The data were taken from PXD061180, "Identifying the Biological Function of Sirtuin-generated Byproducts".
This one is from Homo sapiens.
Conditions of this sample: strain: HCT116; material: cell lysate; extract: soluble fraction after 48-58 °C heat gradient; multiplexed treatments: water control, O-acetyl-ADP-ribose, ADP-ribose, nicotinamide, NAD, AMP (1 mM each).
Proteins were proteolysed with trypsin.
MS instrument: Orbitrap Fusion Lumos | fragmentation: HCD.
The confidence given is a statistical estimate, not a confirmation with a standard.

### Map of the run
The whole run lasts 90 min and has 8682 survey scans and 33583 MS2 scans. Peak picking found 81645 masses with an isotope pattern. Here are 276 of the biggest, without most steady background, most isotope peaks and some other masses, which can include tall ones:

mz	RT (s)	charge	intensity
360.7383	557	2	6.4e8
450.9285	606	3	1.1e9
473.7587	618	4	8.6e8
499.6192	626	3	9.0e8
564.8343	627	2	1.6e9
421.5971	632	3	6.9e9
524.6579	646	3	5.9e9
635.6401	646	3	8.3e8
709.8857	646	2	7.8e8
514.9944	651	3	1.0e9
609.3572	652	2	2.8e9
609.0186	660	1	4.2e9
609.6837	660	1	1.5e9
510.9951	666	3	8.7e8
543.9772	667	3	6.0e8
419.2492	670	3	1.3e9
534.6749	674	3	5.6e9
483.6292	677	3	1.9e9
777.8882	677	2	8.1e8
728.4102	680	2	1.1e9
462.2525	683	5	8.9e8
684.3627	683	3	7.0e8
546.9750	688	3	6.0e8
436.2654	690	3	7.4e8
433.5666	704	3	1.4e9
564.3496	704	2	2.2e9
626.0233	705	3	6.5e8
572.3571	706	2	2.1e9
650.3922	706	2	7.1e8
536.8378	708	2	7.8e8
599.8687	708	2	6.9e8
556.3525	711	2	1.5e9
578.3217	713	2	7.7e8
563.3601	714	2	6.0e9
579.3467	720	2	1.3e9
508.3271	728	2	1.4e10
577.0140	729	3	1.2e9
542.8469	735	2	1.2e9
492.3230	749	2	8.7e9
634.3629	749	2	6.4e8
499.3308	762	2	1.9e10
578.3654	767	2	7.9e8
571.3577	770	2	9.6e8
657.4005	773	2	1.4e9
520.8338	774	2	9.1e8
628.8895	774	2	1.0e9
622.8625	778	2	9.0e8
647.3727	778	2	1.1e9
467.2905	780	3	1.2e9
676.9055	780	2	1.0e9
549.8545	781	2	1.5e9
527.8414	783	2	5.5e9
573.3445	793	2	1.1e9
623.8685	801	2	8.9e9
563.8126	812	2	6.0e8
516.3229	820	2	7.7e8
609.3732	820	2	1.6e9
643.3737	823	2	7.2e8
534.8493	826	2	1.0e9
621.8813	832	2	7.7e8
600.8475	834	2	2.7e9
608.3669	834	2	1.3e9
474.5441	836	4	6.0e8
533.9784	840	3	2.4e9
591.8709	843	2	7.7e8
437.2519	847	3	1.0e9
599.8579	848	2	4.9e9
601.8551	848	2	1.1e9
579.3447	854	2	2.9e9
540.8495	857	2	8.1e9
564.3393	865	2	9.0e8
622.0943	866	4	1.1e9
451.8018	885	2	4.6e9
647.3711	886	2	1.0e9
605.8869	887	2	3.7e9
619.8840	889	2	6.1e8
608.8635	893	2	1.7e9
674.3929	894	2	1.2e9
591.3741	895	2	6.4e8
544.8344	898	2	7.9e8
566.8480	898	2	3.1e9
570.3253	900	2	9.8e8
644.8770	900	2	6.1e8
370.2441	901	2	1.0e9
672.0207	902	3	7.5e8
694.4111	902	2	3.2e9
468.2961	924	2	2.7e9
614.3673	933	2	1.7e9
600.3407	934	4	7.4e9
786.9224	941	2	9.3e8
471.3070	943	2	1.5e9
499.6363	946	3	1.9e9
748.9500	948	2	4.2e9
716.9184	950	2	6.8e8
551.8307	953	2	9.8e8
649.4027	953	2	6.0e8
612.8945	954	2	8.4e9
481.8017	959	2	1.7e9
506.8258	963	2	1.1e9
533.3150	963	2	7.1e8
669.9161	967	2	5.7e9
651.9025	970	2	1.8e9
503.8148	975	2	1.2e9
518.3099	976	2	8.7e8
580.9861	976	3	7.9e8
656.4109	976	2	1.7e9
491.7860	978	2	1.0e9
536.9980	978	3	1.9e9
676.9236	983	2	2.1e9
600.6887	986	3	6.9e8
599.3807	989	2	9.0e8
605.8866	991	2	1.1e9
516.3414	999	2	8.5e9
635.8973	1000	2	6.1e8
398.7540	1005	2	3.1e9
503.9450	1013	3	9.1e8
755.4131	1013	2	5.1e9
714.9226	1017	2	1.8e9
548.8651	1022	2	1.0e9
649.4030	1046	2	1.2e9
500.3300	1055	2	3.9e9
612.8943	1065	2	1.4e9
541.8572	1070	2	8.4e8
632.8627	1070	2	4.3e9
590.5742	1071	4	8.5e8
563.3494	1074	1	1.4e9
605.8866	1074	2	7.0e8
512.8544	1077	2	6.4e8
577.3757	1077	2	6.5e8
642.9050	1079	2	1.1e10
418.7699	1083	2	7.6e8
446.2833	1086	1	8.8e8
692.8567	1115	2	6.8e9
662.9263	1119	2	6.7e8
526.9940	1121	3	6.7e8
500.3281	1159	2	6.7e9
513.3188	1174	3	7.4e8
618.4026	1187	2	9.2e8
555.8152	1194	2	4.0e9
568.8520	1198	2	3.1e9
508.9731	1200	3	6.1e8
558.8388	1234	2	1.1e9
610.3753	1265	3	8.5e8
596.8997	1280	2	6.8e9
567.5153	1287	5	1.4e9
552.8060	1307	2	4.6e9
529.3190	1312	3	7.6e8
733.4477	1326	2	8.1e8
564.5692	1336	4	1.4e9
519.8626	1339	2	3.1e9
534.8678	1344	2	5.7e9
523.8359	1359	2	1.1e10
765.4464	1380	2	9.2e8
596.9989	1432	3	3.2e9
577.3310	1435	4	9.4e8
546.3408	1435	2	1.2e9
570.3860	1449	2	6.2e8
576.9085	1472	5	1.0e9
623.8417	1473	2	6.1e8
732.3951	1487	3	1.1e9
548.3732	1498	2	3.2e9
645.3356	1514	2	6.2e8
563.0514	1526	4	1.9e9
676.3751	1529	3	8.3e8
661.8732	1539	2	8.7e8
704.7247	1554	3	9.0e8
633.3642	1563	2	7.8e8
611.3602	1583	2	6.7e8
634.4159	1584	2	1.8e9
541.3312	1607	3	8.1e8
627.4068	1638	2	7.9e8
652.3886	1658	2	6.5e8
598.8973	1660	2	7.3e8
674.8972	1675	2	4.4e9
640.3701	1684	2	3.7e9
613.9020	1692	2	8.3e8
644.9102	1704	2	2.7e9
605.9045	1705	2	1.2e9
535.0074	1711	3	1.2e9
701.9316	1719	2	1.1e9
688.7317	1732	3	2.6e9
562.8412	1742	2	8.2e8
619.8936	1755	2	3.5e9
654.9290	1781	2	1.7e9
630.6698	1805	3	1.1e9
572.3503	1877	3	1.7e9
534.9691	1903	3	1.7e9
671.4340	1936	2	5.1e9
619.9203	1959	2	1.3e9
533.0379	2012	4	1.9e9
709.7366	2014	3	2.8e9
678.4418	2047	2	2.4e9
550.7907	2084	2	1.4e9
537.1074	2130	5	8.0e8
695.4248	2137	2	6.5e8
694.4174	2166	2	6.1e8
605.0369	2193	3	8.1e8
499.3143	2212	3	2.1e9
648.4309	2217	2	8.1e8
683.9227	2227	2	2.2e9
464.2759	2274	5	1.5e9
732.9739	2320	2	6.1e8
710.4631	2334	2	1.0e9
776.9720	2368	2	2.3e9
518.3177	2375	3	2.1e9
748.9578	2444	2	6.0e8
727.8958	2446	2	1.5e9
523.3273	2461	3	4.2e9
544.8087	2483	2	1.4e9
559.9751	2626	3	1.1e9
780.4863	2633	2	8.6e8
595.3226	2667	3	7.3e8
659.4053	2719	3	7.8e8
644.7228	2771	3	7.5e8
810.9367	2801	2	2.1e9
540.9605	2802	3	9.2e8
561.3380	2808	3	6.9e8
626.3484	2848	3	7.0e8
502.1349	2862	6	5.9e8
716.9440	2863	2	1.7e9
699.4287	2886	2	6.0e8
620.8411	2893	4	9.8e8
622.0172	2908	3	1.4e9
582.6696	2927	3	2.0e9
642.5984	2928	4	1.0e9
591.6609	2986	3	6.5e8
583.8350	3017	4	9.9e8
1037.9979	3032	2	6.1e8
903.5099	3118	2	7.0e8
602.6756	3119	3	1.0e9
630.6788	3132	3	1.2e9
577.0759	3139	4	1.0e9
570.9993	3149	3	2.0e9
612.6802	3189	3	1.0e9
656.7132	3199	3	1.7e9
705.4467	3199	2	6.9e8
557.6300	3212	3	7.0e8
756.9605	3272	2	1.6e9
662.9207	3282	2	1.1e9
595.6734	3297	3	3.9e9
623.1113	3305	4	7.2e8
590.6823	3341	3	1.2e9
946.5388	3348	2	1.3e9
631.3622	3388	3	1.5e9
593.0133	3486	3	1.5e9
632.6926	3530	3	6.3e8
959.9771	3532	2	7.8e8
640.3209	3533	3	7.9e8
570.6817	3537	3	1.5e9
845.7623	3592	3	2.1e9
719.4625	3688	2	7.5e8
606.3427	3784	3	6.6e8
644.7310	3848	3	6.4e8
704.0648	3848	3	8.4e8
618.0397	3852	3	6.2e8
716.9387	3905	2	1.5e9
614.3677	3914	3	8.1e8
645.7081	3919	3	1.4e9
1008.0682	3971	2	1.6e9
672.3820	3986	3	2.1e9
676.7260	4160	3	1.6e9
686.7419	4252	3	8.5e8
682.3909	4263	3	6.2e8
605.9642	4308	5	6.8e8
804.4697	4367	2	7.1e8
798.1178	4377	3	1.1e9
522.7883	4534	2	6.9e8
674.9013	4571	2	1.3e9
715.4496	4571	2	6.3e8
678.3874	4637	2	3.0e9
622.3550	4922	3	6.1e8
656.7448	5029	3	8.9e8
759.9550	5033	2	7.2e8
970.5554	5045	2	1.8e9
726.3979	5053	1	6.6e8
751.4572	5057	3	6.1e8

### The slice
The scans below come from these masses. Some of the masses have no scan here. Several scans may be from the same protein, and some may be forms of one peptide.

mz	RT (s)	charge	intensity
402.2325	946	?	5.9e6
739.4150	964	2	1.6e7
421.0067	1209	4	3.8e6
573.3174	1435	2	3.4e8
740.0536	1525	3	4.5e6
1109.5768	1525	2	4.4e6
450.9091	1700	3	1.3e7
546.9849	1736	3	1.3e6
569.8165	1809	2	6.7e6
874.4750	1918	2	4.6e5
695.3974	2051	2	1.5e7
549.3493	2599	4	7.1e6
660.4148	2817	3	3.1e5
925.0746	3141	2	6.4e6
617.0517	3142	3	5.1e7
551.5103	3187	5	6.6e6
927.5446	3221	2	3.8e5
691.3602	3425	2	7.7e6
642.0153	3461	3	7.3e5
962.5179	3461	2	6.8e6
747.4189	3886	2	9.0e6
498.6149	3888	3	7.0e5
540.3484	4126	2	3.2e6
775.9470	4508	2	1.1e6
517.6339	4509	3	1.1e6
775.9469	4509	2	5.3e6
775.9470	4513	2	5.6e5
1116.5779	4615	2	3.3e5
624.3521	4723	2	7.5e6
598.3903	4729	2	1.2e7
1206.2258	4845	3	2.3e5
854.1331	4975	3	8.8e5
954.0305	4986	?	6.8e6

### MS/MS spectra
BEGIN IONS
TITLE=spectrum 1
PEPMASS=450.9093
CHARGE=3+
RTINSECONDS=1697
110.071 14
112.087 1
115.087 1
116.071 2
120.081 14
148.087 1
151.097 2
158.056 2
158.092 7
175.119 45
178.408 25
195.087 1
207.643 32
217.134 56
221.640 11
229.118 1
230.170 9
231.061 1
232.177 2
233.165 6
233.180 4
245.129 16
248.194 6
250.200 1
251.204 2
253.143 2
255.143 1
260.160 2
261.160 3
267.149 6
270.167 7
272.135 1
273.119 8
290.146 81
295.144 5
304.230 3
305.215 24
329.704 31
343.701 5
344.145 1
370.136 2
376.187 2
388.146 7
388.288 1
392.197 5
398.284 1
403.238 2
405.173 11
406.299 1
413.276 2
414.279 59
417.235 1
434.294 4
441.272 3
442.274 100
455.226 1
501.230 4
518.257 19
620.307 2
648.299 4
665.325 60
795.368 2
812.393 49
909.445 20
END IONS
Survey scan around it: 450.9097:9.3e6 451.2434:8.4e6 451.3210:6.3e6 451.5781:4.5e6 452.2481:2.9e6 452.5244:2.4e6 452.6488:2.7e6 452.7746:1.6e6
Likeliest peptide: (+304.21)-HPFFLDDR, almost certain, 99%
From: Acid ceramidase (ASAH1, Q13510)
Peak assignments:
y1 +R: 175.119
y2 +D: 290.146
y3 +D: 405.173
y4 +L: 518.257
y5 +F: 665.325
y6 +F: 812.393
y7 +P: 909.445
y7(2+): 455.226
b1 +(+304.21)-H: 442.274
b1(2+): 221.640
b2(2+) +P: 270.167
b3(2+) +F: 343.701
b4(2+) +F: 417.235
y1-NH3: 158.092
y2-H2O: 272.135
y2-NH3: 273.119
y3-NH3: 388.146
y4-NH3: 501.230
y5-NH3: 648.299
y6-NH3: 795.368
b2-H2O(2+): 261.160
a1: 414.279
internal PF-CO: 217.134
internal LD: 229.118
internal DD: 231.061
internal PF: 245.129
internal FF-CO: 267.149
internal FF: 295.144
internal LDD: 344.145
internal FLD: 376.187
internal PFF: 392.197
internal PFFLD: 620.307
imm. H: 110.071
imm. R-NH3: 112.087
imm. F: 120.081
cleaved tag: 305.215

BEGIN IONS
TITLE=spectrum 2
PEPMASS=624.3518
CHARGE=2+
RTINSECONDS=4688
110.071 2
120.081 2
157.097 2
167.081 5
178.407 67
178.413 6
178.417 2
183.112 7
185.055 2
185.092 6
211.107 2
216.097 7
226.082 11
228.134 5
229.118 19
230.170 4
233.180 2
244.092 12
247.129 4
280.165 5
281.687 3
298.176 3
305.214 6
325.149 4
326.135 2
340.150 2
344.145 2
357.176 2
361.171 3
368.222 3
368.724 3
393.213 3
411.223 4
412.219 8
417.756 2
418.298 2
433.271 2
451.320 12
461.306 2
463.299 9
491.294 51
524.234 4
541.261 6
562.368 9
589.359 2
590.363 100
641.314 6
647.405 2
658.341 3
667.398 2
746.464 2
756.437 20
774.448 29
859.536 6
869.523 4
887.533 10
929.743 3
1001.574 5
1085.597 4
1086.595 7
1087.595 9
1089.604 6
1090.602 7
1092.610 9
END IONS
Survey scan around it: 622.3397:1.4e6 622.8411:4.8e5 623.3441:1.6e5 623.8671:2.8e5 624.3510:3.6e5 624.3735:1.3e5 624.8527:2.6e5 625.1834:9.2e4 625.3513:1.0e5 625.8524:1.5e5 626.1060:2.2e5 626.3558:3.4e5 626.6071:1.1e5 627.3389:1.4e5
Likeliest peptide: (+304.21)-WVPSLNEV, highly likely, 95%
From: Mini-chromosome maintenance complex-binding protein (MCMBP, Q9BTE3)
Peak assignments:
y2 +EV: 247.129
y3 +N: 361.171
y6 +PSL: 658.341
b1 +(+304.21)-W: 491.294
b2 +V: 590.363
b4 +PS: 774.448
b5 +L: 887.533
b6 +N: 1001.574
y2-H2O: 229.118
y3-NH3: 344.145
y6-NH3: 641.314
b4-H2O: 756.437
b5-H2O: 869.523
a1: 463.299
a2: 562.368
a5: 859.536
internal PS-CO: 157.097
internal PS-H2O: 167.081
internal PS: 185.092
internal NE-CO: 216.097
internal NE-H2O: 226.082
internal LN: 228.134
internal NE: 244.092
internal PSL-H2O: 280.165
internal PSL: 298.176
internal LNE: 357.176
internal PSLN: 412.219
internal PSLNE: 541.261
cleaved tag: 305.214

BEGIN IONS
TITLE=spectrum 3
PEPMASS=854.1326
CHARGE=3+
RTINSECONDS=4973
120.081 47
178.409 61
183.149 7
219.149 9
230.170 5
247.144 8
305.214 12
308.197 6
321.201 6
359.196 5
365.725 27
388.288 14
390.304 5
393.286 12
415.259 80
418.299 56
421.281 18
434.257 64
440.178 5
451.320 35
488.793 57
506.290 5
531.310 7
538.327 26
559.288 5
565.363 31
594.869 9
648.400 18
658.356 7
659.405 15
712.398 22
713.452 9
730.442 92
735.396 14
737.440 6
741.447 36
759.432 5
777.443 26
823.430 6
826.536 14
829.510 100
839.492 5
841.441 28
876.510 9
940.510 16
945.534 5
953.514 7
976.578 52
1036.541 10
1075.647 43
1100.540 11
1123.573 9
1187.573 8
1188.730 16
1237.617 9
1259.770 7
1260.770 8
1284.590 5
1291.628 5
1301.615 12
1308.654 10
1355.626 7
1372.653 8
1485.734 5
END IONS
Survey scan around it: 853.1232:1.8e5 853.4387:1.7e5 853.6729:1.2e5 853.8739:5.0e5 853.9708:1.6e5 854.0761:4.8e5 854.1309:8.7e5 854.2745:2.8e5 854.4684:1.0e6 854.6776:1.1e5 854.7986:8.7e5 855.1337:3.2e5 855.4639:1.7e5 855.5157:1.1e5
Likeliest peptide: (+304.21)-LPSGAVFVIANSC(+57.02)VEM(+15.99)NK(+304.21), almost certain, 99%
From: N-acetylgalactosamine kinase (GALK2, Q01415)
Peak assignments:
y1 +K(+304.21): 451.320
y2 +N: 565.363
y3 +M(+15.99): 712.398
y4 +E: 841.441
y5 +V: 940.510
y6 +C(+57.02): 1100.540
y7 +S: 1187.573
y8 +N: 1301.615
y9 +A: 1372.653
y10 +I: 1485.734
b1 +(+304.21)-L: 418.299
b4 +PSG: 659.405
b5 +A: 730.442
b6 +V: 829.510
b7 +F: 976.578
b8 +V: 1075.647
b9 +I: 1188.730
b10 +A: 1259.770
y3-CH4SO: 648.400
y4-CH4SO: 777.443
y4-H2O: 823.430
y5-CH4SO: 876.510
y6-CH4SO: 1036.541
y7-CH4SO: 1123.573
y8-CH4SO: 1237.617
y8-NH3: 1284.590
y9-CH4SO: 1308.654
y9-NH3: 1355.626
a1: 390.304
internal VF-CO: 219.149
internal VF: 247.144
internal PSGAVF: 559.288
imm. F: 120.081
cleaved tag: 305.214
b10 13C: 1260.770

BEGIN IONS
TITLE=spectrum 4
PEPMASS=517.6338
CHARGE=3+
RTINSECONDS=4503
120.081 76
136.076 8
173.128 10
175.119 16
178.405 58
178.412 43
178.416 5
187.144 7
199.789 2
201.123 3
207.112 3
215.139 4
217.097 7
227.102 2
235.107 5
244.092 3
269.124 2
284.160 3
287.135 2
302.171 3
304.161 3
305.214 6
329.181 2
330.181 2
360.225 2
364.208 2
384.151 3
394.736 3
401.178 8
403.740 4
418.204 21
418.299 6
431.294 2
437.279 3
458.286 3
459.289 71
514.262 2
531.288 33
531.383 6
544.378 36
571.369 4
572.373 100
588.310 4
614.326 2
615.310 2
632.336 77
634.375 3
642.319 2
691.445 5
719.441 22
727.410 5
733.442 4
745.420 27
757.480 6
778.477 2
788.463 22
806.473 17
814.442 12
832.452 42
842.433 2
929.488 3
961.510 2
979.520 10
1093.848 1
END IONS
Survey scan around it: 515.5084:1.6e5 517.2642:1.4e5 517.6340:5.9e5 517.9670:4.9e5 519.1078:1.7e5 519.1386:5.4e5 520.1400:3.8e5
Likeliest peptide: (+304.21)-PGLFSLTLNER, almost certain, 99%
From: Acid ceramidase (ASAH1, Q13510)
Peak assignments:
y1 +R: 175.119
y2 +E: 304.161
y3 +N: 418.204
y4 +L: 531.288
y5 +T: 632.336
y6 +L: 745.420
y7 +S: 832.452
y8 +F: 979.520
b2 +(+304.21)-PG: 459.289
b3 +L: 572.373
b4 +F: 719.441
b5 +S: 806.473
y2-NH3: 287.135
y3-NH3: 401.178
y4-NH3: 514.262
y5-H2O: 614.326
y5-NH3: 615.310
y6-H2O: 727.410
y6-H2O(2+): 364.208
y7-H2O: 814.442
y8-H2O: 961.510
b5-H2O: 788.463
a2: 431.294
a3: 544.378
a4: 691.445
a5: 778.477
internal SL-CO: 173.128
internal LT-CO: 187.144
internal SL: 201.123
internal FS-CO: 207.112
internal LT: 215.139
internal FS-H2O: 217.097
internal FS: 235.107
internal NE: 244.092
internal SLT-H2O: 284.160
internal SLT: 302.171
internal TLN: 329.181
imm. F: 120.081
cleaved tag: 305.214

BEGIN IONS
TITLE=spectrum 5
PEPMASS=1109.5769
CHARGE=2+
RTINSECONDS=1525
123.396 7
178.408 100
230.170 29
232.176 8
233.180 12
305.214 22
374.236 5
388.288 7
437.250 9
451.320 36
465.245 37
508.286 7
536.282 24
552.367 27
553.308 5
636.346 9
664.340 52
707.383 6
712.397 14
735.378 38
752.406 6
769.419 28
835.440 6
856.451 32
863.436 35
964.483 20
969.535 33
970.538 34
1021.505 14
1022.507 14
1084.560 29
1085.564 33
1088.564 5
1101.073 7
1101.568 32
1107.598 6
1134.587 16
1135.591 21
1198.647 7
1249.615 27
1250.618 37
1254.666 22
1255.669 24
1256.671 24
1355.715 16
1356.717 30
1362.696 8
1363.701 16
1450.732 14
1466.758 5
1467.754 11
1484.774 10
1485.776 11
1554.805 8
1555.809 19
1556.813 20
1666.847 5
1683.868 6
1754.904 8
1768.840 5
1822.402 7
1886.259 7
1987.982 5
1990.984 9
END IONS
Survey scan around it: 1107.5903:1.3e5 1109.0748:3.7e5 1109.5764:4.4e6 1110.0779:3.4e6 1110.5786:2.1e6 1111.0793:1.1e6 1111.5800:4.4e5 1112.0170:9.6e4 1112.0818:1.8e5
Likeliest peptide: (+304.21)-C(+57.02)AQAQTGIDLSGC(+57.02)TK(+304.21), almost certain, 99%
From: Cell cycle and apoptosis regulator protein 2 (CCAR2, Q8N163)
Peak assignments:
y1 +K(+304.21): 451.320
y2 +T: 552.367
y3 +C(+57.02): 712.397
y4 +G: 769.419
y5 +S: 856.451
y6 +L: 969.535
y7 +D: 1084.560
y9 +GI: 1254.666
y10 +T: 1355.715
y12 +AQ: 1554.805
b1 +(+304.21)-C(+57.02): 465.245
b2 +A: 536.282
b3 +Q: 664.340
b4 +A: 735.378
b5 +Q: 863.436
b6 +T: 964.483
b7 +G: 1021.505
b8 +I: 1134.587
b9 +D: 1249.615
b10 +L: 1362.696
y11-NH3: 1466.758
a1: 437.250
a2: 508.286
a3: 636.346
a4: 707.383
a5: 835.440
cleaved tag: 305.214
y6 13C: 970.538
b7 13C: 1022.507
y7 13C: 1085.564
b8 13C: 1135.591
b9 13C: 1250.618
y9 13C: 1255.669
y9 13C2: 1256.671

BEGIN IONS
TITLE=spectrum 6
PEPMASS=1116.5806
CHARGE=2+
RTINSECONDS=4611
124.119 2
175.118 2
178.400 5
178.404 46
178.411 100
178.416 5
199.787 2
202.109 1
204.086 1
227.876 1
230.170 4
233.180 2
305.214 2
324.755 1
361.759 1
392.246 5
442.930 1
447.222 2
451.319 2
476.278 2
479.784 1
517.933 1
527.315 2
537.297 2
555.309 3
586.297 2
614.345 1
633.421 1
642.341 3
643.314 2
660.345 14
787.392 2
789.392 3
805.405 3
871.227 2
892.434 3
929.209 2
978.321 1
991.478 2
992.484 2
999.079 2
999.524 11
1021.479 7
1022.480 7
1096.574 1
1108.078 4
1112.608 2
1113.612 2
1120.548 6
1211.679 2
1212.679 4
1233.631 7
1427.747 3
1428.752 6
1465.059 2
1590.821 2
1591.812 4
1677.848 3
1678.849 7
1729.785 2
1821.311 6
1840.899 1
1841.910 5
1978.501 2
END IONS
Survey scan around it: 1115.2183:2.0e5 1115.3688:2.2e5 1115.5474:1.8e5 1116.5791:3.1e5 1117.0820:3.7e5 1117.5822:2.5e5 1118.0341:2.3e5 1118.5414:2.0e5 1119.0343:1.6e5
Likeliest peptide: (+304.21)-SYSYSEVLPIEGPPSFR, almost certain, 99%
From: RAB6A-GEF complex partner protein 2 (RGP1, Q92546)
Peak assignments:
y1 +R: 175.118
y6: 660.345
y7 +E: 789.392
y9 +PI: 999.524
y10 +L: 1112.608
y11 +V: 1211.679
y13 +SE: 1427.747
y14 +Y: 1590.821
y15 +S: 1677.848
y16 +Y: 1840.899
b1 +(+304.21)-S: 392.246
b2 +Y: 555.309
b3 +S: 642.341
b4 +Y: 805.405
b5 +S: 892.434
b6 +E: 1021.479
b7 +V: 1120.548
b8 +L: 1233.631
y5-NH3: 586.297
y6-NH3: 643.314
b2-H2O: 537.297
b4-H2O: 787.392
a2: 527.315
a3: 614.345
cleaved tag: 305.214
b6 13C: 1022.480
y13 13C: 1428.752

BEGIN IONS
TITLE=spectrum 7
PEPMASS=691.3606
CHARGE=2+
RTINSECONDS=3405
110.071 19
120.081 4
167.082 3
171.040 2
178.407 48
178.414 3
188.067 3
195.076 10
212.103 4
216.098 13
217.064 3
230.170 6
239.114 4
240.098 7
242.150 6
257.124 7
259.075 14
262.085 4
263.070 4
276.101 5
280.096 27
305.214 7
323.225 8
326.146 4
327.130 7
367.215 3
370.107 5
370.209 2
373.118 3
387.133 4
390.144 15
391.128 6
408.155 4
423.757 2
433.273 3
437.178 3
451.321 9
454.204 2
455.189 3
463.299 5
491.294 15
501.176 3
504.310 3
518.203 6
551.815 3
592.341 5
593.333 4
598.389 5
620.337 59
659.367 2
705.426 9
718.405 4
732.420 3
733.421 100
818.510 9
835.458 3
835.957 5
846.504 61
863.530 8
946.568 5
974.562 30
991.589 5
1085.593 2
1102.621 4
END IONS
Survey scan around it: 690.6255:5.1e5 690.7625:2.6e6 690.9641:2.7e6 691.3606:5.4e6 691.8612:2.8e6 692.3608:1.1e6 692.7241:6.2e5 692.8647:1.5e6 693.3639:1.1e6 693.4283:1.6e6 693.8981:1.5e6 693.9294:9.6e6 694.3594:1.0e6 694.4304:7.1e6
Likeliest peptide: (+304.21)-WELLQQM(+15.99)N, almost certain, 99%
From: Keratin, type II cytoskeletal 2 epidermal (KRT2, P35908) (or a close relative), a common contaminant
Peak assignments:
y2 +M(+15.99)N: 280.096
y3 +Q: 408.155
b1 +(+304.21)-W: 491.294
b2 +E: 620.337
b3 +L: 733.421
b4 +L: 846.504
b5 +Q: 974.562
b6 +Q: 1102.621
y2-CH4SO: 216.098
y2-H2O: 262.085
y2-NH3: 263.070
y3-H2O: 390.144
y3-NH3: 391.128
y4-H2O: 518.203
b6-NH3: 1085.593
a1: 463.299
a2: 592.341
a3: 705.426
a4: 818.510
a5: 946.568
internal LQ: 242.150
internal QQ: 257.124
internal QM(+15.99): 276.101
internal LQQ: 370.209
cleaved tag: 305.214

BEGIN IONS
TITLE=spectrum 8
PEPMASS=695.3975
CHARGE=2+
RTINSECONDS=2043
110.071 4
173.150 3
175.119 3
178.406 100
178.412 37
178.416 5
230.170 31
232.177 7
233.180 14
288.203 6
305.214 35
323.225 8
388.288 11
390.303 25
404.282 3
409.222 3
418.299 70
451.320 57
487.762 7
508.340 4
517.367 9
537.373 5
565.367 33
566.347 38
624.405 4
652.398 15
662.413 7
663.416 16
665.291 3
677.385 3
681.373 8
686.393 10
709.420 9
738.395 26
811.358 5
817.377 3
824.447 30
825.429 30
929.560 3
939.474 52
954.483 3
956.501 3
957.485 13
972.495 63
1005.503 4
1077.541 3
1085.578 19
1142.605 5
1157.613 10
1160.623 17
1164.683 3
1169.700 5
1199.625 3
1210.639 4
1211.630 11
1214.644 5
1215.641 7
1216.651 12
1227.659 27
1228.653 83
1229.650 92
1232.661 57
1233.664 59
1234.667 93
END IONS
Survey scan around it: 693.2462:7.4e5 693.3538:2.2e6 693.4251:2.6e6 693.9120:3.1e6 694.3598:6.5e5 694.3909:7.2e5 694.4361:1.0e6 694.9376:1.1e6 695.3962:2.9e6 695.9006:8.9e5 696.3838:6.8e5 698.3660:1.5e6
Likeliest peptide: (+304.21)-LFSGDDK(+304.21), almost certain, 99%
From: Tectonin beta-propeller repeat-containing protein 2 (TECPR2, O15040)
Peak assignments:
y1 +K(+304.21): 451.320
y2 +D: 566.347
y3 +D: 681.373
y4 +G: 738.395
y5 +S: 825.429
y6 +F: 972.495
b1 +(+304.21)-L: 418.299
b2 +F: 565.367
b3 +S: 652.398
b4 +G: 709.420
b5 +D: 824.447
b6 +D: 939.474
y6-H2O: 954.483
a1: 390.303
a2: 537.373
a3: 624.405
parent-H2O(2+): 686.393
cleaved tag: 305.214

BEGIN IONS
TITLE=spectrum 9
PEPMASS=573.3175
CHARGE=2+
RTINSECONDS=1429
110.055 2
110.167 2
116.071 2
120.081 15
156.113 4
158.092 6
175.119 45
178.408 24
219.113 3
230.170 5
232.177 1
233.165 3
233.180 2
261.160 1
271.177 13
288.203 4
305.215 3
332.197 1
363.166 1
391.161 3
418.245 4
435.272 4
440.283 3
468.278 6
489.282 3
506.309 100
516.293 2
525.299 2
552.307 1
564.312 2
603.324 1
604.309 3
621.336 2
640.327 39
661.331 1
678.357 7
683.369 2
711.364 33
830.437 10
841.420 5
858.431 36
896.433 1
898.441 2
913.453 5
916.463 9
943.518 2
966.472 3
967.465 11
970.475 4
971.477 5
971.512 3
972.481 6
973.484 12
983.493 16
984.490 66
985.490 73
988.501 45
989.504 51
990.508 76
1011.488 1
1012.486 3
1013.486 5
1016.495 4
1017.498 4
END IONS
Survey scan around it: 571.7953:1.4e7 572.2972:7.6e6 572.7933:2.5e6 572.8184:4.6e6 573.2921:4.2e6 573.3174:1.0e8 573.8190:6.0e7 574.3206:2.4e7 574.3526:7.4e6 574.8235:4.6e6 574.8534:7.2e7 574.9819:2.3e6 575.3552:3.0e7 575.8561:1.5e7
Likeliest peptide: (+304.21)-YGDAFIR, almost certain, 99%
From: U6 snRNA-associated Sm-like protein LSm6 (LSM6, P62312)
Peak assignments:
y1 +R: 175.119
y2 +I: 288.203
y3 +F: 435.272
y4 +A: 506.309
y5 +D: 621.336
y6 +G: 678.357
b1 +(+304.21)-Y: 468.278
b2 +G: 525.299
b3 +D: 640.327
b4 +A: 711.364
b5 +F: 858.431
b6 +I: 971.512
y1-NH3: 158.092
y2-NH3: 271.177
y3-NH3: 418.245
y4-NH3: 489.282
y5-H2O: 603.324
y5-NH3: 604.309
y6-NH3: 661.331
a1: 440.283
a4: 683.369
a5: 830.437
a6: 943.518
parent-H2O(2+): 564.312
internal AF: 219.113
internal FI-CO: 233.165
internal FI: 261.160
internal AFI: 332.197
internal GDAF: 391.161
imm. F: 120.081
cleaved tag: 305.215

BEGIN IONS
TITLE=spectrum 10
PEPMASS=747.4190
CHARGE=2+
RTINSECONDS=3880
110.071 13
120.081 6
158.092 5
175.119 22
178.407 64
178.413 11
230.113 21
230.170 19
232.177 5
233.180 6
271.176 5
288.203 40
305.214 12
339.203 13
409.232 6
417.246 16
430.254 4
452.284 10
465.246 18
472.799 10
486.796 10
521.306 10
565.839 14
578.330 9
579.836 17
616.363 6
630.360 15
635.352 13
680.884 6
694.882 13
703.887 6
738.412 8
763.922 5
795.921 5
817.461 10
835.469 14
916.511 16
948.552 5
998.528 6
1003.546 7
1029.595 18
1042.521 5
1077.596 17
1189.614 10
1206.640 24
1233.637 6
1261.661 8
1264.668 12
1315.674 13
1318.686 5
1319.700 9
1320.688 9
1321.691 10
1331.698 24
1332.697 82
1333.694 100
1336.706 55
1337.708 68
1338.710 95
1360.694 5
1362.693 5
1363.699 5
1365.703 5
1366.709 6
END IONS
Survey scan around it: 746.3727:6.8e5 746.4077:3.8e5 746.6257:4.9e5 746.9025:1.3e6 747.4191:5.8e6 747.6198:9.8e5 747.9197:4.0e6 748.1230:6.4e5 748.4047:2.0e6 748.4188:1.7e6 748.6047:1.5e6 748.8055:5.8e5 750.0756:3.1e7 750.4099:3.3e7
Likeliest peptide: (+304.21)-C(+57.02)LGISLEELR, almost certain, 99%
From: N-acetylgalactosamine kinase (GALK2, Q01415)
Peak assignments:
y1 +R: 175.119
y2 +L: 288.203
y3 +E: 417.246
y8: 916.511
y9 +L: 1029.595
b1 +(+304.21)-C(+57.02): 465.246
b2 +L: 578.330
b3 +G: 635.352
b5 +IS: 835.469
b6 +L: 948.552
b7 +E: 1077.596
b8 +E: 1206.640
y1-NH3: 158.092
y2-NH3: 271.176
b5-H2O: 817.461
parent-H2O(2+): 738.412
cleaved tag: 305.214

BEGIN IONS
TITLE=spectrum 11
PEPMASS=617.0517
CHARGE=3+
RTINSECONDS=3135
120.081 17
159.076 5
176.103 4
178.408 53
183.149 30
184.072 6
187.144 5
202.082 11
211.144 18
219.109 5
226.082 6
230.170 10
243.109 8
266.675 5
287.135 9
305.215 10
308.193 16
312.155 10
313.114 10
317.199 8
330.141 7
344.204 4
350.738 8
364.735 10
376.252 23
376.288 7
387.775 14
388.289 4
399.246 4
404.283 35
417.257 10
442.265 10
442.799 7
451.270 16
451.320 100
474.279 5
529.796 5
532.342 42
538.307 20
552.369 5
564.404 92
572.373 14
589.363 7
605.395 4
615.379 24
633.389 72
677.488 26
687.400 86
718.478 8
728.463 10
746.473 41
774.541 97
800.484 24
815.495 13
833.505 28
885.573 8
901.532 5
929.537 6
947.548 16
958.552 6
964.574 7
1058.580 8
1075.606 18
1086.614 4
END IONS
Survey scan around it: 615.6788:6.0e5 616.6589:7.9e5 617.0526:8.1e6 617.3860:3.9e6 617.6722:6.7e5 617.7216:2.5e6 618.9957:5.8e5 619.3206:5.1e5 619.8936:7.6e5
Likeliest peptide: (+304.21)-VQTLSNQPLLK(+304.21), almost certain, 99%
From: Cell cycle and apoptosis regulator protein 2 (CCAR2, Q8N163)
Peak assignments:
y1 +K(+304.21): 451.320
y2 +L: 564.404
y3 +L: 677.488
y4 +P: 774.541
y4(2+): 387.775
b1 +(+304.21)-V: 404.283
b2 +Q: 532.342
b3 +T: 633.389
b4 +L: 746.473
b5 +S: 833.505
b6 +N: 947.548
b7 +Q: 1075.606
y5-NH3: 885.573
b3-H2O: 615.379
b4-H2O: 728.463
b5-H2O: 815.495
b6-H2O: 929.537
b7-NH3: 1058.580
a1: 376.288
a3: 605.395
a4: 718.478
internal PL-CO: 183.149
internal SN-H2O: 184.072
internal SN: 202.082
internal PL: 211.144
internal NQ: 243.109
internal SNQ: 330.141
cleaved tag: 305.215

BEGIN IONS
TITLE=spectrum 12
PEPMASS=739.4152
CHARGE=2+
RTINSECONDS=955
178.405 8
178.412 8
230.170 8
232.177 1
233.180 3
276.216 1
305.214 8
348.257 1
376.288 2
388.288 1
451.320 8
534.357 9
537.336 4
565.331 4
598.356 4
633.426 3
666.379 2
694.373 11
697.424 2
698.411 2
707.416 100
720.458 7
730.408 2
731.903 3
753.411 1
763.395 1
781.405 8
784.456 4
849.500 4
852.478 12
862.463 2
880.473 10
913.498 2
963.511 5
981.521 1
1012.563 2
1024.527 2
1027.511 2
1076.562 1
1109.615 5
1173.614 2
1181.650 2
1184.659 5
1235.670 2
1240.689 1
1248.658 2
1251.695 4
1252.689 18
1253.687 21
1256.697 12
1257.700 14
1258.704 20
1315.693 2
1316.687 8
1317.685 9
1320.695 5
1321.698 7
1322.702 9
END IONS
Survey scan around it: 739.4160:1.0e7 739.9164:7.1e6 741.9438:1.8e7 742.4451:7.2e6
Likeliest peptide: (+304.21)-PYESVM(+15.99)K(+304.21), highly likely, 90%
Peak assignments:
y1 +K(+304.21): 451.320
y2 +M(+15.99): 598.356
y3 +V: 697.424
y4 +S: 784.456
y5 +E: 913.498
y6 +Y: 1076.562
b2 +(+304.21)-PY: 565.331
b3 +E: 694.373
b4 +S: 781.405
b5 +V: 880.473
b6 +M(+15.99): 1027.511
y2-CH4SO: 534.357
y3-CH4SO: 633.426
y4-CH4SO: 720.458
y5-CH4SO: 849.500
y6-CH4SO: 1012.563
b4-H2O: 763.395
b5-H2O: 862.463
b6-CH4SO: 963.511
a2: 537.336
a3: 666.379
a4: 753.411
a5: 852.478
parent-CH4SO(2+): 707.416
parent-H2O(2+): 730.408
cleaved tag: 305.214

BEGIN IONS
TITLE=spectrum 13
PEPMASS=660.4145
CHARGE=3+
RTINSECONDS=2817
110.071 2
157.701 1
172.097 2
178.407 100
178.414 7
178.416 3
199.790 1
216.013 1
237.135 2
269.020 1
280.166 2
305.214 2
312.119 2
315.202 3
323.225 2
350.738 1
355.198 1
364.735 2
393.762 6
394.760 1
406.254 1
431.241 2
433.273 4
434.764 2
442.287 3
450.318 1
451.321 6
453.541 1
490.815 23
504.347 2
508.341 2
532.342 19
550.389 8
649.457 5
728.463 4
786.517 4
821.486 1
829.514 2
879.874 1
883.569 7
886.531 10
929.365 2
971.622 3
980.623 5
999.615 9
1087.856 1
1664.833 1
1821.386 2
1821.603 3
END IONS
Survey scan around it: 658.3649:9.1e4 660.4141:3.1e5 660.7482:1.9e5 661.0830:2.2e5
Likeliest peptide: (+304.21)-GAVPVTGIPPHVVK(+304.21), almost certain, 99%
From: Ras GTPase-activating protein-binding protein 1 (G3BP1, Q13283)
Peak assignments:
y1 +K(+304.21): 451.321
y2 +V: 550.389
y3 +V: 649.457
y4 +H: 786.517
y4(2+): 393.762
y5 +P: 883.569
y5(2+): 442.287
y6 +P: 980.623
y6(2+): 490.815
b2 +(+304.21)-GA: 433.273
b3 +V: 532.342
b5 +PV: 728.463
b6 +T: 829.514
b7 +G: 886.531
b8 +I: 999.615
a3: 504.347
a8: 971.622
internal HV: 237.135
internal PVTG: 355.198
internal PPHV: 431.241
imm. H: 110.071
cleaved tag: 305.214

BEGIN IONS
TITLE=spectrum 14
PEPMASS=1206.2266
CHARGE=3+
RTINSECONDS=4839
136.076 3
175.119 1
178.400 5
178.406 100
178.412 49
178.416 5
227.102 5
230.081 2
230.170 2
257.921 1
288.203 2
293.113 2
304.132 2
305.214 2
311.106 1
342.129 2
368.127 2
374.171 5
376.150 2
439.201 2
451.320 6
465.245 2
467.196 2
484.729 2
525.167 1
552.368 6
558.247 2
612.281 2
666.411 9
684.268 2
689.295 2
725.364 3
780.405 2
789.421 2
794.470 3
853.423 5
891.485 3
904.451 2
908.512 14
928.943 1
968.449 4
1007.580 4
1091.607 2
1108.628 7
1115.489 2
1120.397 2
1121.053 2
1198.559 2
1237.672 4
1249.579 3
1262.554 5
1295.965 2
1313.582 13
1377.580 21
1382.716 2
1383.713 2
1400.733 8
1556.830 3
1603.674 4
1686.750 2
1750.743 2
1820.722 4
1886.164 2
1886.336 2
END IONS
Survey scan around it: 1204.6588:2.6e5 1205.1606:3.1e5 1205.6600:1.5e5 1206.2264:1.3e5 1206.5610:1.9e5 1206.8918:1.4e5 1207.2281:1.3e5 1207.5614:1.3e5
Likeliest peptide: (+304.21)-C(+57.02)M(+31.99)IQDMFDPEFYM(+15.99)GVYETVNQNTK(+304.21), about even, 50% / (+304.21)-C(+57.02)MIQDM(+31.99)FDPEFYM(+15.99)GVYETVNQNTK(+304.21), about even, 40%
Too few site-determining ions to place the modification firmly.
From: Mini-chromosome maintenance complex-binding protein (MCMBP, Q9BTE3)
Peak assignments (top candidate):
y1 +K(+304.21): 451.320
y2 +T: 552.368
y3 +N: 666.411
y4 +Q: 794.470
y5 +N: 908.512
y6 +V: 1007.580
y7 +T: 1108.628
y8 +E: 1237.672
y9 +Y: 1400.733
y11 +GV: 1556.830
b1 +(+304.21)-C(+57.02): 465.245
b6: 1115.489
b7 +F: 1262.554
b8 +D: 1377.580
b10 +PE: 1603.674
b11 +F: 1750.743
y5-NH3: 891.485
y7-NH3: 1091.607
y9-H2O: 1382.716
y9-NH3: 1383.713
internal M(+15.99)GV: 304.132
internal DPE: 342.129
internal YM(+15.99)G: 368.127
internal PEF: 374.171
internal YM(+15.99)GV: 467.196
internal PEFYM(+15.99): 684.268
imm. Y: 136.076
cleaved tag: 305.214

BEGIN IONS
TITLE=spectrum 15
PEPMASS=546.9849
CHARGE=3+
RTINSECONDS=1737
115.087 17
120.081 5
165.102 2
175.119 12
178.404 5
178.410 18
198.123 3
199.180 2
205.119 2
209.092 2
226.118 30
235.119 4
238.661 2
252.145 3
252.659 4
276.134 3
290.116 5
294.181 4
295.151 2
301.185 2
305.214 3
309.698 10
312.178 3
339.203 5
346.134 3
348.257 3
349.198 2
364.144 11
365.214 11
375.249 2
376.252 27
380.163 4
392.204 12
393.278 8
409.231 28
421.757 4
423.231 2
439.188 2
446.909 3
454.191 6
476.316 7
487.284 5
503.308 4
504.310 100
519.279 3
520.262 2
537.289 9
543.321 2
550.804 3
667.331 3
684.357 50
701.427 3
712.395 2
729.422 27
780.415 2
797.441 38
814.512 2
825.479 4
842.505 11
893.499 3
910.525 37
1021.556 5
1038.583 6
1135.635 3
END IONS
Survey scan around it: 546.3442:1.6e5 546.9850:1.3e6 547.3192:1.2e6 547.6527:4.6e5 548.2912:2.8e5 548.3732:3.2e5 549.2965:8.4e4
Likeliest peptide: (+304.21)-AQPQLIFQPHR, almost certain, 99%
From: Cell cycle and apoptosis regulator protein 2 (CCAR2, Q8N163)
Peak assignments:
y1 +R: 175.119
y2 +H: 312.178
y3 +P: 409.231
y3(2+): 205.119
y4 +Q: 537.289
y5 +F: 684.357
y6 +I: 797.441
y7 +L: 910.525
y8 +Q: 1038.583
y9 +P: 1135.635
b1 +(+304.21)-A: 376.252
b2 +Q: 504.310
b4 +PQ: 729.422
b5 +L: 842.505
y2-NH3: 295.151
y3-NH3: 392.204
y4-H2O: 519.279
y4-NH3: 520.262
y5-NH3: 667.331
y6-NH3: 780.415
y7-NH3: 893.499
y8-NH3: 1021.556
b2-NH3: 487.284
b4-NH3: 712.395
b5-NH3: 825.479
a1: 348.257
a2: 476.316
a4: 701.427
a5: 814.512
internal QP-CO: 198.123
internal QP: 226.118
internal PH: 235.119
internal FQ: 276.134
internal PQL: 339.203
imm. F: 120.081
cleaved tag: 305.214

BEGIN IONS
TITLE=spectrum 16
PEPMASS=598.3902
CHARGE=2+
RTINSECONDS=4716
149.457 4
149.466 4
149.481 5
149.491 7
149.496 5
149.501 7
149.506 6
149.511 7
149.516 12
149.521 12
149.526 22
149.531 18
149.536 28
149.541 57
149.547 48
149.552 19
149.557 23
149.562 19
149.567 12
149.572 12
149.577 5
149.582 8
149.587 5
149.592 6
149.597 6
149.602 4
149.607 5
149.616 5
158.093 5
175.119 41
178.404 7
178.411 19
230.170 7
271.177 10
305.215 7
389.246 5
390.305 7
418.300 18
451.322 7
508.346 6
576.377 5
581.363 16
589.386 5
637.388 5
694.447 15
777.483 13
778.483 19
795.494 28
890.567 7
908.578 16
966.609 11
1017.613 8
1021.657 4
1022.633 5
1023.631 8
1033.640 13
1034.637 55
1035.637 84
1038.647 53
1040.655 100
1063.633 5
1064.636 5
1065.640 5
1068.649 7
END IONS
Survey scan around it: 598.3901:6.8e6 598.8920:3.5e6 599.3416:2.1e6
Likeliest peptide: (+304.21)-IYLTLLR, about even, 50% / (+304.21)-LYITLIR, about even, 50%
The I/L forms fit the peaks equally well.
From: Mini-chromosome maintenance complex-binding protein (MCMBP, Q9BTE3) (or a close relative)
Peak assignments (top candidate):
y1 +R: 175.119
y6: 778.483
b1 +(+304.21)-I: 418.300
b2 +Y: 581.363
b3 +L: 694.447
b4 +T: 795.494
b5 +L: 908.578
b6 +L: 1021.657
y1-NH3: 158.093
y2-NH3: 271.177
b4-H2O: 777.483
b5-H2O: 890.567
a1: 390.305
parent-H2O(2+): 589.386
cleaved tag: 305.215

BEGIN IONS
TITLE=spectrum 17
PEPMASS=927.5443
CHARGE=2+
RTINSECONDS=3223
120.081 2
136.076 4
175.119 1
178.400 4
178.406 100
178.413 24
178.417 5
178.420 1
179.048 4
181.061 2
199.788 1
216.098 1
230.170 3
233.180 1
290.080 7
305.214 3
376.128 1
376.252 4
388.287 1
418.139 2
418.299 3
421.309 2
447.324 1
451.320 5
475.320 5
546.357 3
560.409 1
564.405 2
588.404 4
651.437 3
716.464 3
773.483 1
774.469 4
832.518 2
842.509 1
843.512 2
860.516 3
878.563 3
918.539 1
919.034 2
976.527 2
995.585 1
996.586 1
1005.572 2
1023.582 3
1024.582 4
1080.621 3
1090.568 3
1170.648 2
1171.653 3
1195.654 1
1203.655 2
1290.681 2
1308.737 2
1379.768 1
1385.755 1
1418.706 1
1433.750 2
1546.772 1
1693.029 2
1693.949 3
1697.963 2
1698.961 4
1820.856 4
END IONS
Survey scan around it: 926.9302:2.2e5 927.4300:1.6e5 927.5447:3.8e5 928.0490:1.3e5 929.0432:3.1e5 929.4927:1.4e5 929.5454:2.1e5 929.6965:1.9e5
Likeliest peptide: (+304.21)-AVALDSDNISLK(+304.21), almost certain, 99%
From: Neuron navigator 1 (NAV1, Q8NEY1)
Peak assignments:
y1 +K(+304.21): 451.320
y2 +L: 564.405
y3 +S: 651.437
y5 +NI: 878.563
y7 +SD: 1080.621
y8 +D: 1195.654
y9 +L: 1308.737
y10 +A: 1379.768
b1 +(+304.21)-A: 376.252
b2 +V: 475.320
b3 +A: 546.357
b5 +LD: 774.469
b7 +SD: 976.527
b8 +N: 1090.568
b9 +I: 1203.655
b10 +S: 1290.681
b11-H2O: 1385.755
a2: 447.324
parent-H2O(2+): 918.539
parent-NH3(2+): 919.034
cleaved tag: 305.214

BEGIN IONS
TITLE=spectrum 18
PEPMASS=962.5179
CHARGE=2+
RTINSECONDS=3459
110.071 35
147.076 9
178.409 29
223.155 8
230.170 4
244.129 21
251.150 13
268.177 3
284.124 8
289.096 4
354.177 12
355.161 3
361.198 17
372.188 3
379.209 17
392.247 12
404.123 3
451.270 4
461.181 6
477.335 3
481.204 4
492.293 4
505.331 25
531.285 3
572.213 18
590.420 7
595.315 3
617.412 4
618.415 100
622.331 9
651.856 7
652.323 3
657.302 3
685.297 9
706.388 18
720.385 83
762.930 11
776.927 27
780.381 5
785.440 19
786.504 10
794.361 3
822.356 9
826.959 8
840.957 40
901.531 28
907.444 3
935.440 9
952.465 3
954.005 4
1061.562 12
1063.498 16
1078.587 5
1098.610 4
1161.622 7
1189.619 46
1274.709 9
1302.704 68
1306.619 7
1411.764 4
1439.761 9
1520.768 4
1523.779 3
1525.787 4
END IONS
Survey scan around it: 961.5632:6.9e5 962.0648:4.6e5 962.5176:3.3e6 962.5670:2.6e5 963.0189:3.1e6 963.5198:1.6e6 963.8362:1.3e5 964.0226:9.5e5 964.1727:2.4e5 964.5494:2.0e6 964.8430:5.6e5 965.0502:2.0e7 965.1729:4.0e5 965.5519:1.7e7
Likeliest peptide: (+304.21)-SLLPADC(+57.02)QIHLQPQ, almost certain, 99%
From: Mini-chromosome maintenance complex-binding protein (MCMBP, Q9BTE3)
Peak assignments:
y1 +Q: 147.076
y2 +P: 244.129
y3 +Q: 372.188
y5 +HL: 622.331
y11: 1306.619
b1 +(+304.21)-S: 392.247
b2 +L: 505.331
b3 +L: 618.415
b5 +PA: 786.504
b6 +D: 901.531
b7 +C(+57.02): 1061.562
b8 +Q: 1189.619
b9 +I: 1302.704
b10 +H: 1439.761
b10(2+): 720.385
b11(2+) +L: 776.927
b12(2+) +Q: 840.957
y3-H2O: 354.177
y3-NH3: 355.161
a2: 477.335
a3: 590.420
a8: 1161.622
a9: 1274.709
a10: 1411.764
parent-NH3(2+): 954.005
internal IH-CO: 223.155
internal IH: 251.150
internal PAD: 284.124
internal C(+57.02)Q: 289.096
internal QIH: 379.209
internal DC(+57.02)Q: 404.123
internal QIHL: 492.293
internal PADC(+57.02)Q: 572.213
internal PADC(+57.02)QI: 685.297
imm. H: 110.071

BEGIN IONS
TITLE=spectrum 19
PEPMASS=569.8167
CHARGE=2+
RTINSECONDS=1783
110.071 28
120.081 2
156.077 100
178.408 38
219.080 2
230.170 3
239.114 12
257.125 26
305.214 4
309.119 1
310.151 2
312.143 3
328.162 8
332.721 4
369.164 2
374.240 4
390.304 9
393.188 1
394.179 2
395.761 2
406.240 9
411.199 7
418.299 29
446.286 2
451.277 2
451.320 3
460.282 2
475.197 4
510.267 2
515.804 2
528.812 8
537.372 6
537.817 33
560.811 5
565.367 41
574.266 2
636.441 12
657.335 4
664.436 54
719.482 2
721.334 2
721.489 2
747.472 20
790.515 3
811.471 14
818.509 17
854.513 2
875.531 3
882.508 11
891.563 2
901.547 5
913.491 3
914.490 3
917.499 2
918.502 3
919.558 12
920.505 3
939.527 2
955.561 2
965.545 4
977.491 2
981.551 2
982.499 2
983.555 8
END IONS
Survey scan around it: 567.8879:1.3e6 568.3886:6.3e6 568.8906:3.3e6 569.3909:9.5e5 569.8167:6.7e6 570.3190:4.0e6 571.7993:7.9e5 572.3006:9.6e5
Likeliest peptide: (+304.21)-IFVM(+15.99)ATH, almost certain, 99%
From: Phosphoribosyl pyrophosphate synthase-associated protein 2 (PRPSAP2, O60256)
Peak assignments:
y1 +H: 156.077
y2 +T: 257.125
y3 +A: 328.162
y4 +M(+15.99): 475.197
y5 +V: 574.266
y6 +F: 721.334
b1 +(+304.21)-I: 418.299
b2 +F: 565.367
b3 +V: 664.436
b4 +M(+15.99): 811.471
b5 +A: 882.508
b6 +T: 983.555
y2-H2O: 239.114
y3-H2O: 310.151
y4-CH4SO: 411.199
y5-CH4SO: 510.267
y6-CH4SO: 657.335
b4-CH4SO: 747.472
b5-CH4SO: 818.509
b6-CH4SO: 919.558
b6-H2O: 965.545
a1: 390.304
a2: 537.372
a3: 636.441
a5: 854.513
a6: 955.561
parent-CH4SO(2+): 537.817
parent-H2O(2+): 560.811
internal M(+15.99)A: 219.080
internal FVM(+15.99): 394.179
imm. H: 110.071
imm. F: 120.081
cleaved tag: 305.214

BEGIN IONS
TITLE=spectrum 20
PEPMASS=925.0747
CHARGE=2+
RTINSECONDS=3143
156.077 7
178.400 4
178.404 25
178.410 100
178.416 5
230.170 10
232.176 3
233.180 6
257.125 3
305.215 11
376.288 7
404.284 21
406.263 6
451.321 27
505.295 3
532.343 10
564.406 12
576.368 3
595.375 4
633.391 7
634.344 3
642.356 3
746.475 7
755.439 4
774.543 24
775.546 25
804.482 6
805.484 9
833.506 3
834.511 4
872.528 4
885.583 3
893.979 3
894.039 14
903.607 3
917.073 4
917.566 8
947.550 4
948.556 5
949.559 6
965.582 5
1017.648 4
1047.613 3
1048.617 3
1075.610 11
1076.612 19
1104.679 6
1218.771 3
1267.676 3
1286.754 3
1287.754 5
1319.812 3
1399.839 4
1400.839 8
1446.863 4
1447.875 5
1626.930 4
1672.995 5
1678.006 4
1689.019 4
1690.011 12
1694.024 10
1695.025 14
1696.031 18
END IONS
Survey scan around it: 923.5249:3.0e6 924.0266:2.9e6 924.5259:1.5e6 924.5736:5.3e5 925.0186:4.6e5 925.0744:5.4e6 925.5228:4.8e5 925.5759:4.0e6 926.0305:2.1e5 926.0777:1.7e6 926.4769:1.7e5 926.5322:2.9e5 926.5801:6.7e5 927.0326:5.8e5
Same neutral mass as scan 11, at another charge and at about the same time. The peaks in common include that scan's b3, b4, b5, b6, b7, y1, y2 and y4.
Likeliest peptide: (+304.21)-VQTLSNQPLLK(+304.21), almost certain, 99%
From: Cell cycle and apoptosis regulator protein 2 (CCAR2, Q8N163)
Peak assignments:
y1 +K(+304.21): 451.321
y2 +L: 564.406
y4 +PL: 774.543
b1 +(+304.21)-V: 404.284
b2 +Q: 532.343
b3 +T: 633.391
b4 +L: 746.475
b5 +S: 833.506
b6 +N: 947.550
b7 +Q: 1075.610
y5-NH3: 885.583
a1: 376.288
a7: 1047.613
cleaved tag: 305.215
a7 13C: 1048.617

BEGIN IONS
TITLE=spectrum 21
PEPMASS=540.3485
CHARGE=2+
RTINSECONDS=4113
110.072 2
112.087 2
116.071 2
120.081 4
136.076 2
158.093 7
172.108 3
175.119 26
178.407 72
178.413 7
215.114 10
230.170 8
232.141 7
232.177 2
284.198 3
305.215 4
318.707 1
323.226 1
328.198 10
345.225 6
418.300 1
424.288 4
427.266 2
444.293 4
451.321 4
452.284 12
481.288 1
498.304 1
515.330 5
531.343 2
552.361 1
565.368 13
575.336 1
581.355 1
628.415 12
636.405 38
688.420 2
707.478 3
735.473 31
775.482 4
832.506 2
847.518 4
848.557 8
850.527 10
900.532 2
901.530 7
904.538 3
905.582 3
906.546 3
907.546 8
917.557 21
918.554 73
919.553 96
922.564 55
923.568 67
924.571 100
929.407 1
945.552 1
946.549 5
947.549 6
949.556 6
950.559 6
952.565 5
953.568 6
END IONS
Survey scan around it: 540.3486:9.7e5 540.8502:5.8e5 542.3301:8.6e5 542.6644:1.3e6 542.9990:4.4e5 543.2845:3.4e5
Likeliest peptide: (+304.21)-FLAVLGR, almost certain, 99%
From: Reticulophagy regulator 3 (RETREG3, Q86VR2) (or a close relative)
Peak assignments:
y1 +R: 175.119
y2 +G: 232.141
y3 +L: 345.225
y4 +V: 444.293
y5 +A: 515.330
y6 +L: 628.415
b1 +(+304.21)-F: 452.284
b2 +L: 565.368
b3 +A: 636.405
b4 +V: 735.473
b5 +L: 848.557
b6 +G: 905.582
y1-NH3: 158.093
y2-NH3: 215.114
y3-NH3: 328.198
y4-NH3: 427.266
y5-NH3: 498.304
a1: 424.288
a4: 707.478
parent-H2O(2+): 531.343
internal LAV: 284.198
imm. R-NH3: 112.087
imm. F: 120.081
cleaved tag: 305.215

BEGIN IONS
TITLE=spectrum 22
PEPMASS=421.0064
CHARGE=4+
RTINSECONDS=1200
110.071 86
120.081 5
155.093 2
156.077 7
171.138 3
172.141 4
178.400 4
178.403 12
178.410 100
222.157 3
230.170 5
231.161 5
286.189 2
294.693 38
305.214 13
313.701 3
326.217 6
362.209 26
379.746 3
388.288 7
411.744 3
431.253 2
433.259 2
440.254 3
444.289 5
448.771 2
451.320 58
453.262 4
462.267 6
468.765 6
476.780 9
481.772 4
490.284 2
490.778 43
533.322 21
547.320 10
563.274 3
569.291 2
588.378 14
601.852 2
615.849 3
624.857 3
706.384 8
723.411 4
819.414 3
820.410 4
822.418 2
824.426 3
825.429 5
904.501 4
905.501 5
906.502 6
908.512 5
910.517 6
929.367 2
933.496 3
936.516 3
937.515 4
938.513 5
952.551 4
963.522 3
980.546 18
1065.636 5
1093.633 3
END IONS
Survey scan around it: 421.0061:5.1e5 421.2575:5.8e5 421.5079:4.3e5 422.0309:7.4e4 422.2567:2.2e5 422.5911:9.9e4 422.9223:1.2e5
Likeliest peptide: (+304.21)-RFDVTGIHK(+304.21), almost certain, 99%
From: Tectonin beta-propeller repeat-containing protein 2 (TECPR2, O15040)
Peak assignments:
y1 +K(+304.21): 451.320
y2 +H: 588.378
y2(2+): 294.693
y4(2+) +GI: 379.746
b1(2+) +(+304.21)-R: 231.161
b3 +FD: 723.411
b3(2+): 362.209
b4(2+) +V: 411.744
b5(2+) +T: 462.267
b6 +G: 980.546
b6(2+): 490.778
b7 +I: 1093.633
b7(2+): 547.320
b8(2+) +H: 615.849
y8-H2O(2+): 601.852
b3-NH3: 706.384
b5-NH3: 906.502
b5-H2O(2+): 453.262
b6-NH3: 963.522
b6-H2O(2+): 481.772
a6: 952.551
a7: 1065.636
imm. H: 110.071
imm. F: 120.081
cleaved tag: 305.214

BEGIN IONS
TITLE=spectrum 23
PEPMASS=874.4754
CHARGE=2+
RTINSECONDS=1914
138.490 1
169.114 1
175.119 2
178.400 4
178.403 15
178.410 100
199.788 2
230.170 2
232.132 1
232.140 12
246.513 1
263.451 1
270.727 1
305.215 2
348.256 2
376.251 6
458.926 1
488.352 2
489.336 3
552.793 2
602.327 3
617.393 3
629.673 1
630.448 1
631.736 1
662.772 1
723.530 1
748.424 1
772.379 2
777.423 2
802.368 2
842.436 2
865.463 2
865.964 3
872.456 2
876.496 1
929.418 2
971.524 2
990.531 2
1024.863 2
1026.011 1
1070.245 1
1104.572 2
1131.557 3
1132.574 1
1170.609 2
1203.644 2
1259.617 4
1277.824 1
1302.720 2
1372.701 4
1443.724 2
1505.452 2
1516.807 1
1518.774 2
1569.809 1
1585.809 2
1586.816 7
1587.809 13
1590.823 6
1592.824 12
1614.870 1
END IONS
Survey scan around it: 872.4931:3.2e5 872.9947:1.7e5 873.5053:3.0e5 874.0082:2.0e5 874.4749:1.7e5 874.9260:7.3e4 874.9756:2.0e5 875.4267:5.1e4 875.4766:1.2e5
Likeliest peptide: (+304.21)-AIQC(+57.02)VNNVVVDGR, almost certain, 99%
From: CCR4-NOT transcription complex subunit 4 (CNOT4, O95628)
Peak assignments:
y1 +R: 175.119
y2 +G: 232.140
y8: 872.456
y9 +V: 971.524
y10 +C(+57.02): 1131.557
y11 +Q: 1259.617
y12 +I: 1372.701
b1 +(+304.21)-A: 376.251
b2 +I: 489.336
b3 +Q: 617.393
b4 +C(+57.02): 777.423
b5 +V: 876.496
b6 +N: 990.531
b7 +N: 1104.572
b8 +V: 1203.644
b9 +V: 1302.720
b11 +VD: 1516.807
a1: 348.256
parent-H2O(2+): 865.463
parent-NH3(2+): 865.964
cleaved tag: 305.215

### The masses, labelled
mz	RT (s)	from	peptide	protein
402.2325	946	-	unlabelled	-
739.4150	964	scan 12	(+304.21)-PYESVM(+15.99)K(+304.21)	-
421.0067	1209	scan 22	(+304.21)-RFDVTGIHK(+304.21)	TECPR2
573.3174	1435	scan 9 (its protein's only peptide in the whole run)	(+304.21)-YGDAFIR	LSM6 (rests on one peptide)
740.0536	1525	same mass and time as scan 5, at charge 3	(+304.21)-C(+57.02)AQAQTGIDLSGC(+57.02)TK(+304.21)	CCAR2
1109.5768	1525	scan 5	(+304.21)-C(+57.02)AQAQTGIDLSGC(+57.02)TK(+304.21)	CCAR2
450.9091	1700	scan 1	(+304.21)-HPFFLDDR	ASAH1
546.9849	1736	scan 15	(+304.21)-AQPQLIFQPHR	CCAR2
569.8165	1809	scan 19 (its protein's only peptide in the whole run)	(+304.21)-IFVM(+15.99)ATH	PRPSAP2 (rests on one peptide)
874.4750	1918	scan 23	(+304.21)-AIQC(+57.02)VNNVVVDGR	CNOT4
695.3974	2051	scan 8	(+304.21)-LFSGDDK(+304.21)	TECPR2
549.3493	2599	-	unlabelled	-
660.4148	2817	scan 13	(+304.21)-GAVPVTGIPPHVVK(+304.21)	G3BP1
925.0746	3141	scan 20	(+304.21)-VQTLSNQPLLK(+304.21)	CCAR2
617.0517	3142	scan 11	(+304.21)-VQTLSNQPLLK(+304.21)	CCAR2
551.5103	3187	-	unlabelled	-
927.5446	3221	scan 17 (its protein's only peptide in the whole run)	(+304.21)-AVALDSDNISLK(+304.21)	NAV1 (rests on one peptide)
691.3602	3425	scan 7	(+304.21)-WELLQQM(+15.99)N	KRT2 (or a close relative), a contaminant
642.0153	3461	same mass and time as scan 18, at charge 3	(+304.21)-SLLPADC(+57.02)QIHLQPQ	MCMBP
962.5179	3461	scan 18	(+304.21)-SLLPADC(+57.02)QIHLQPQ	MCMBP
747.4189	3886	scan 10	(+304.21)-C(+57.02)LGISLEELR	GALK2
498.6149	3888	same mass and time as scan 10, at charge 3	(+304.21)-C(+57.02)LGISLEELR	GALK2
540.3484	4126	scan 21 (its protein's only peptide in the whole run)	(+304.21)-FLAVLGR	RETREG3 (or a close relative) (rests on one peptide)
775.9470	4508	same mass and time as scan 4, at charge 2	(+304.21)-PGLFSLTLNER	ASAH1
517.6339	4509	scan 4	(+304.21)-PGLFSLTLNER	ASAH1
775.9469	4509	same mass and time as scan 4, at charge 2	(+304.21)-PGLFSLTLNER	ASAH1
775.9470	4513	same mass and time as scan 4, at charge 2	(+304.21)-PGLFSLTLNER	ASAH1
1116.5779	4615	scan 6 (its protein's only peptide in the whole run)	(+304.21)-SYSYSEVLPIEGPPSFR	RGP1 (rests on one peptide)
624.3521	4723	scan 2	(+304.21)-WVPSLNEV	MCMBP
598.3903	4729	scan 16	(+304.21)-IYLTLLR (I or L uncertain)	MCMBP (or a close relative)
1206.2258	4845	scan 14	(+304.21)-C(+57.02)M(+31.99)IQDMFDPEFYM(+15.99)GVYETVNQNTK(+304.21) (site uncertain)	MCMBP
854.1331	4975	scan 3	(+304.21)-LPSGAVFVIANSC(+57.02)VEM(+15.99)NK(+304.21)	GALK2
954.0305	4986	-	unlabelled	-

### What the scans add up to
- Scans 1 and 4: 2 peptides of Acid ceramidase (ASAH1, Q13510). These scans cover residues 216-226 and 326-333 of its 395 residues.
- Scans 2, 14, 16 and 18: 4 peptides of Mini-chromosome maintenance complex-binding protein (MCMBP, Q9BTE3). These scans cover residues 48-55, 70-93, 513-526 and 553-559 of its 642 residues. 1 of the peptides could also come from a close relative.
- Scans 3 and 10: 2 peptides of N-acetylgalactosamine kinase (GALK2, Q01415). These scans cover residues 217-234 and 303-312 of its 458 residues.
- Scans 5, 11, 15 and 20: 3 peptides of Cell cycle and apoptosis regulator protein 2 (CCAR2, Q8N163). These scans cover residues 113-123, 144-154 and 387-401 of its 923 residues.
- Scans 8 and 22: 2 peptides of Tectonin beta-propeller repeat-containing protein 2 (TECPR2, O15040). These scans cover residues 119-127 and 142-148 of its 1411 residues.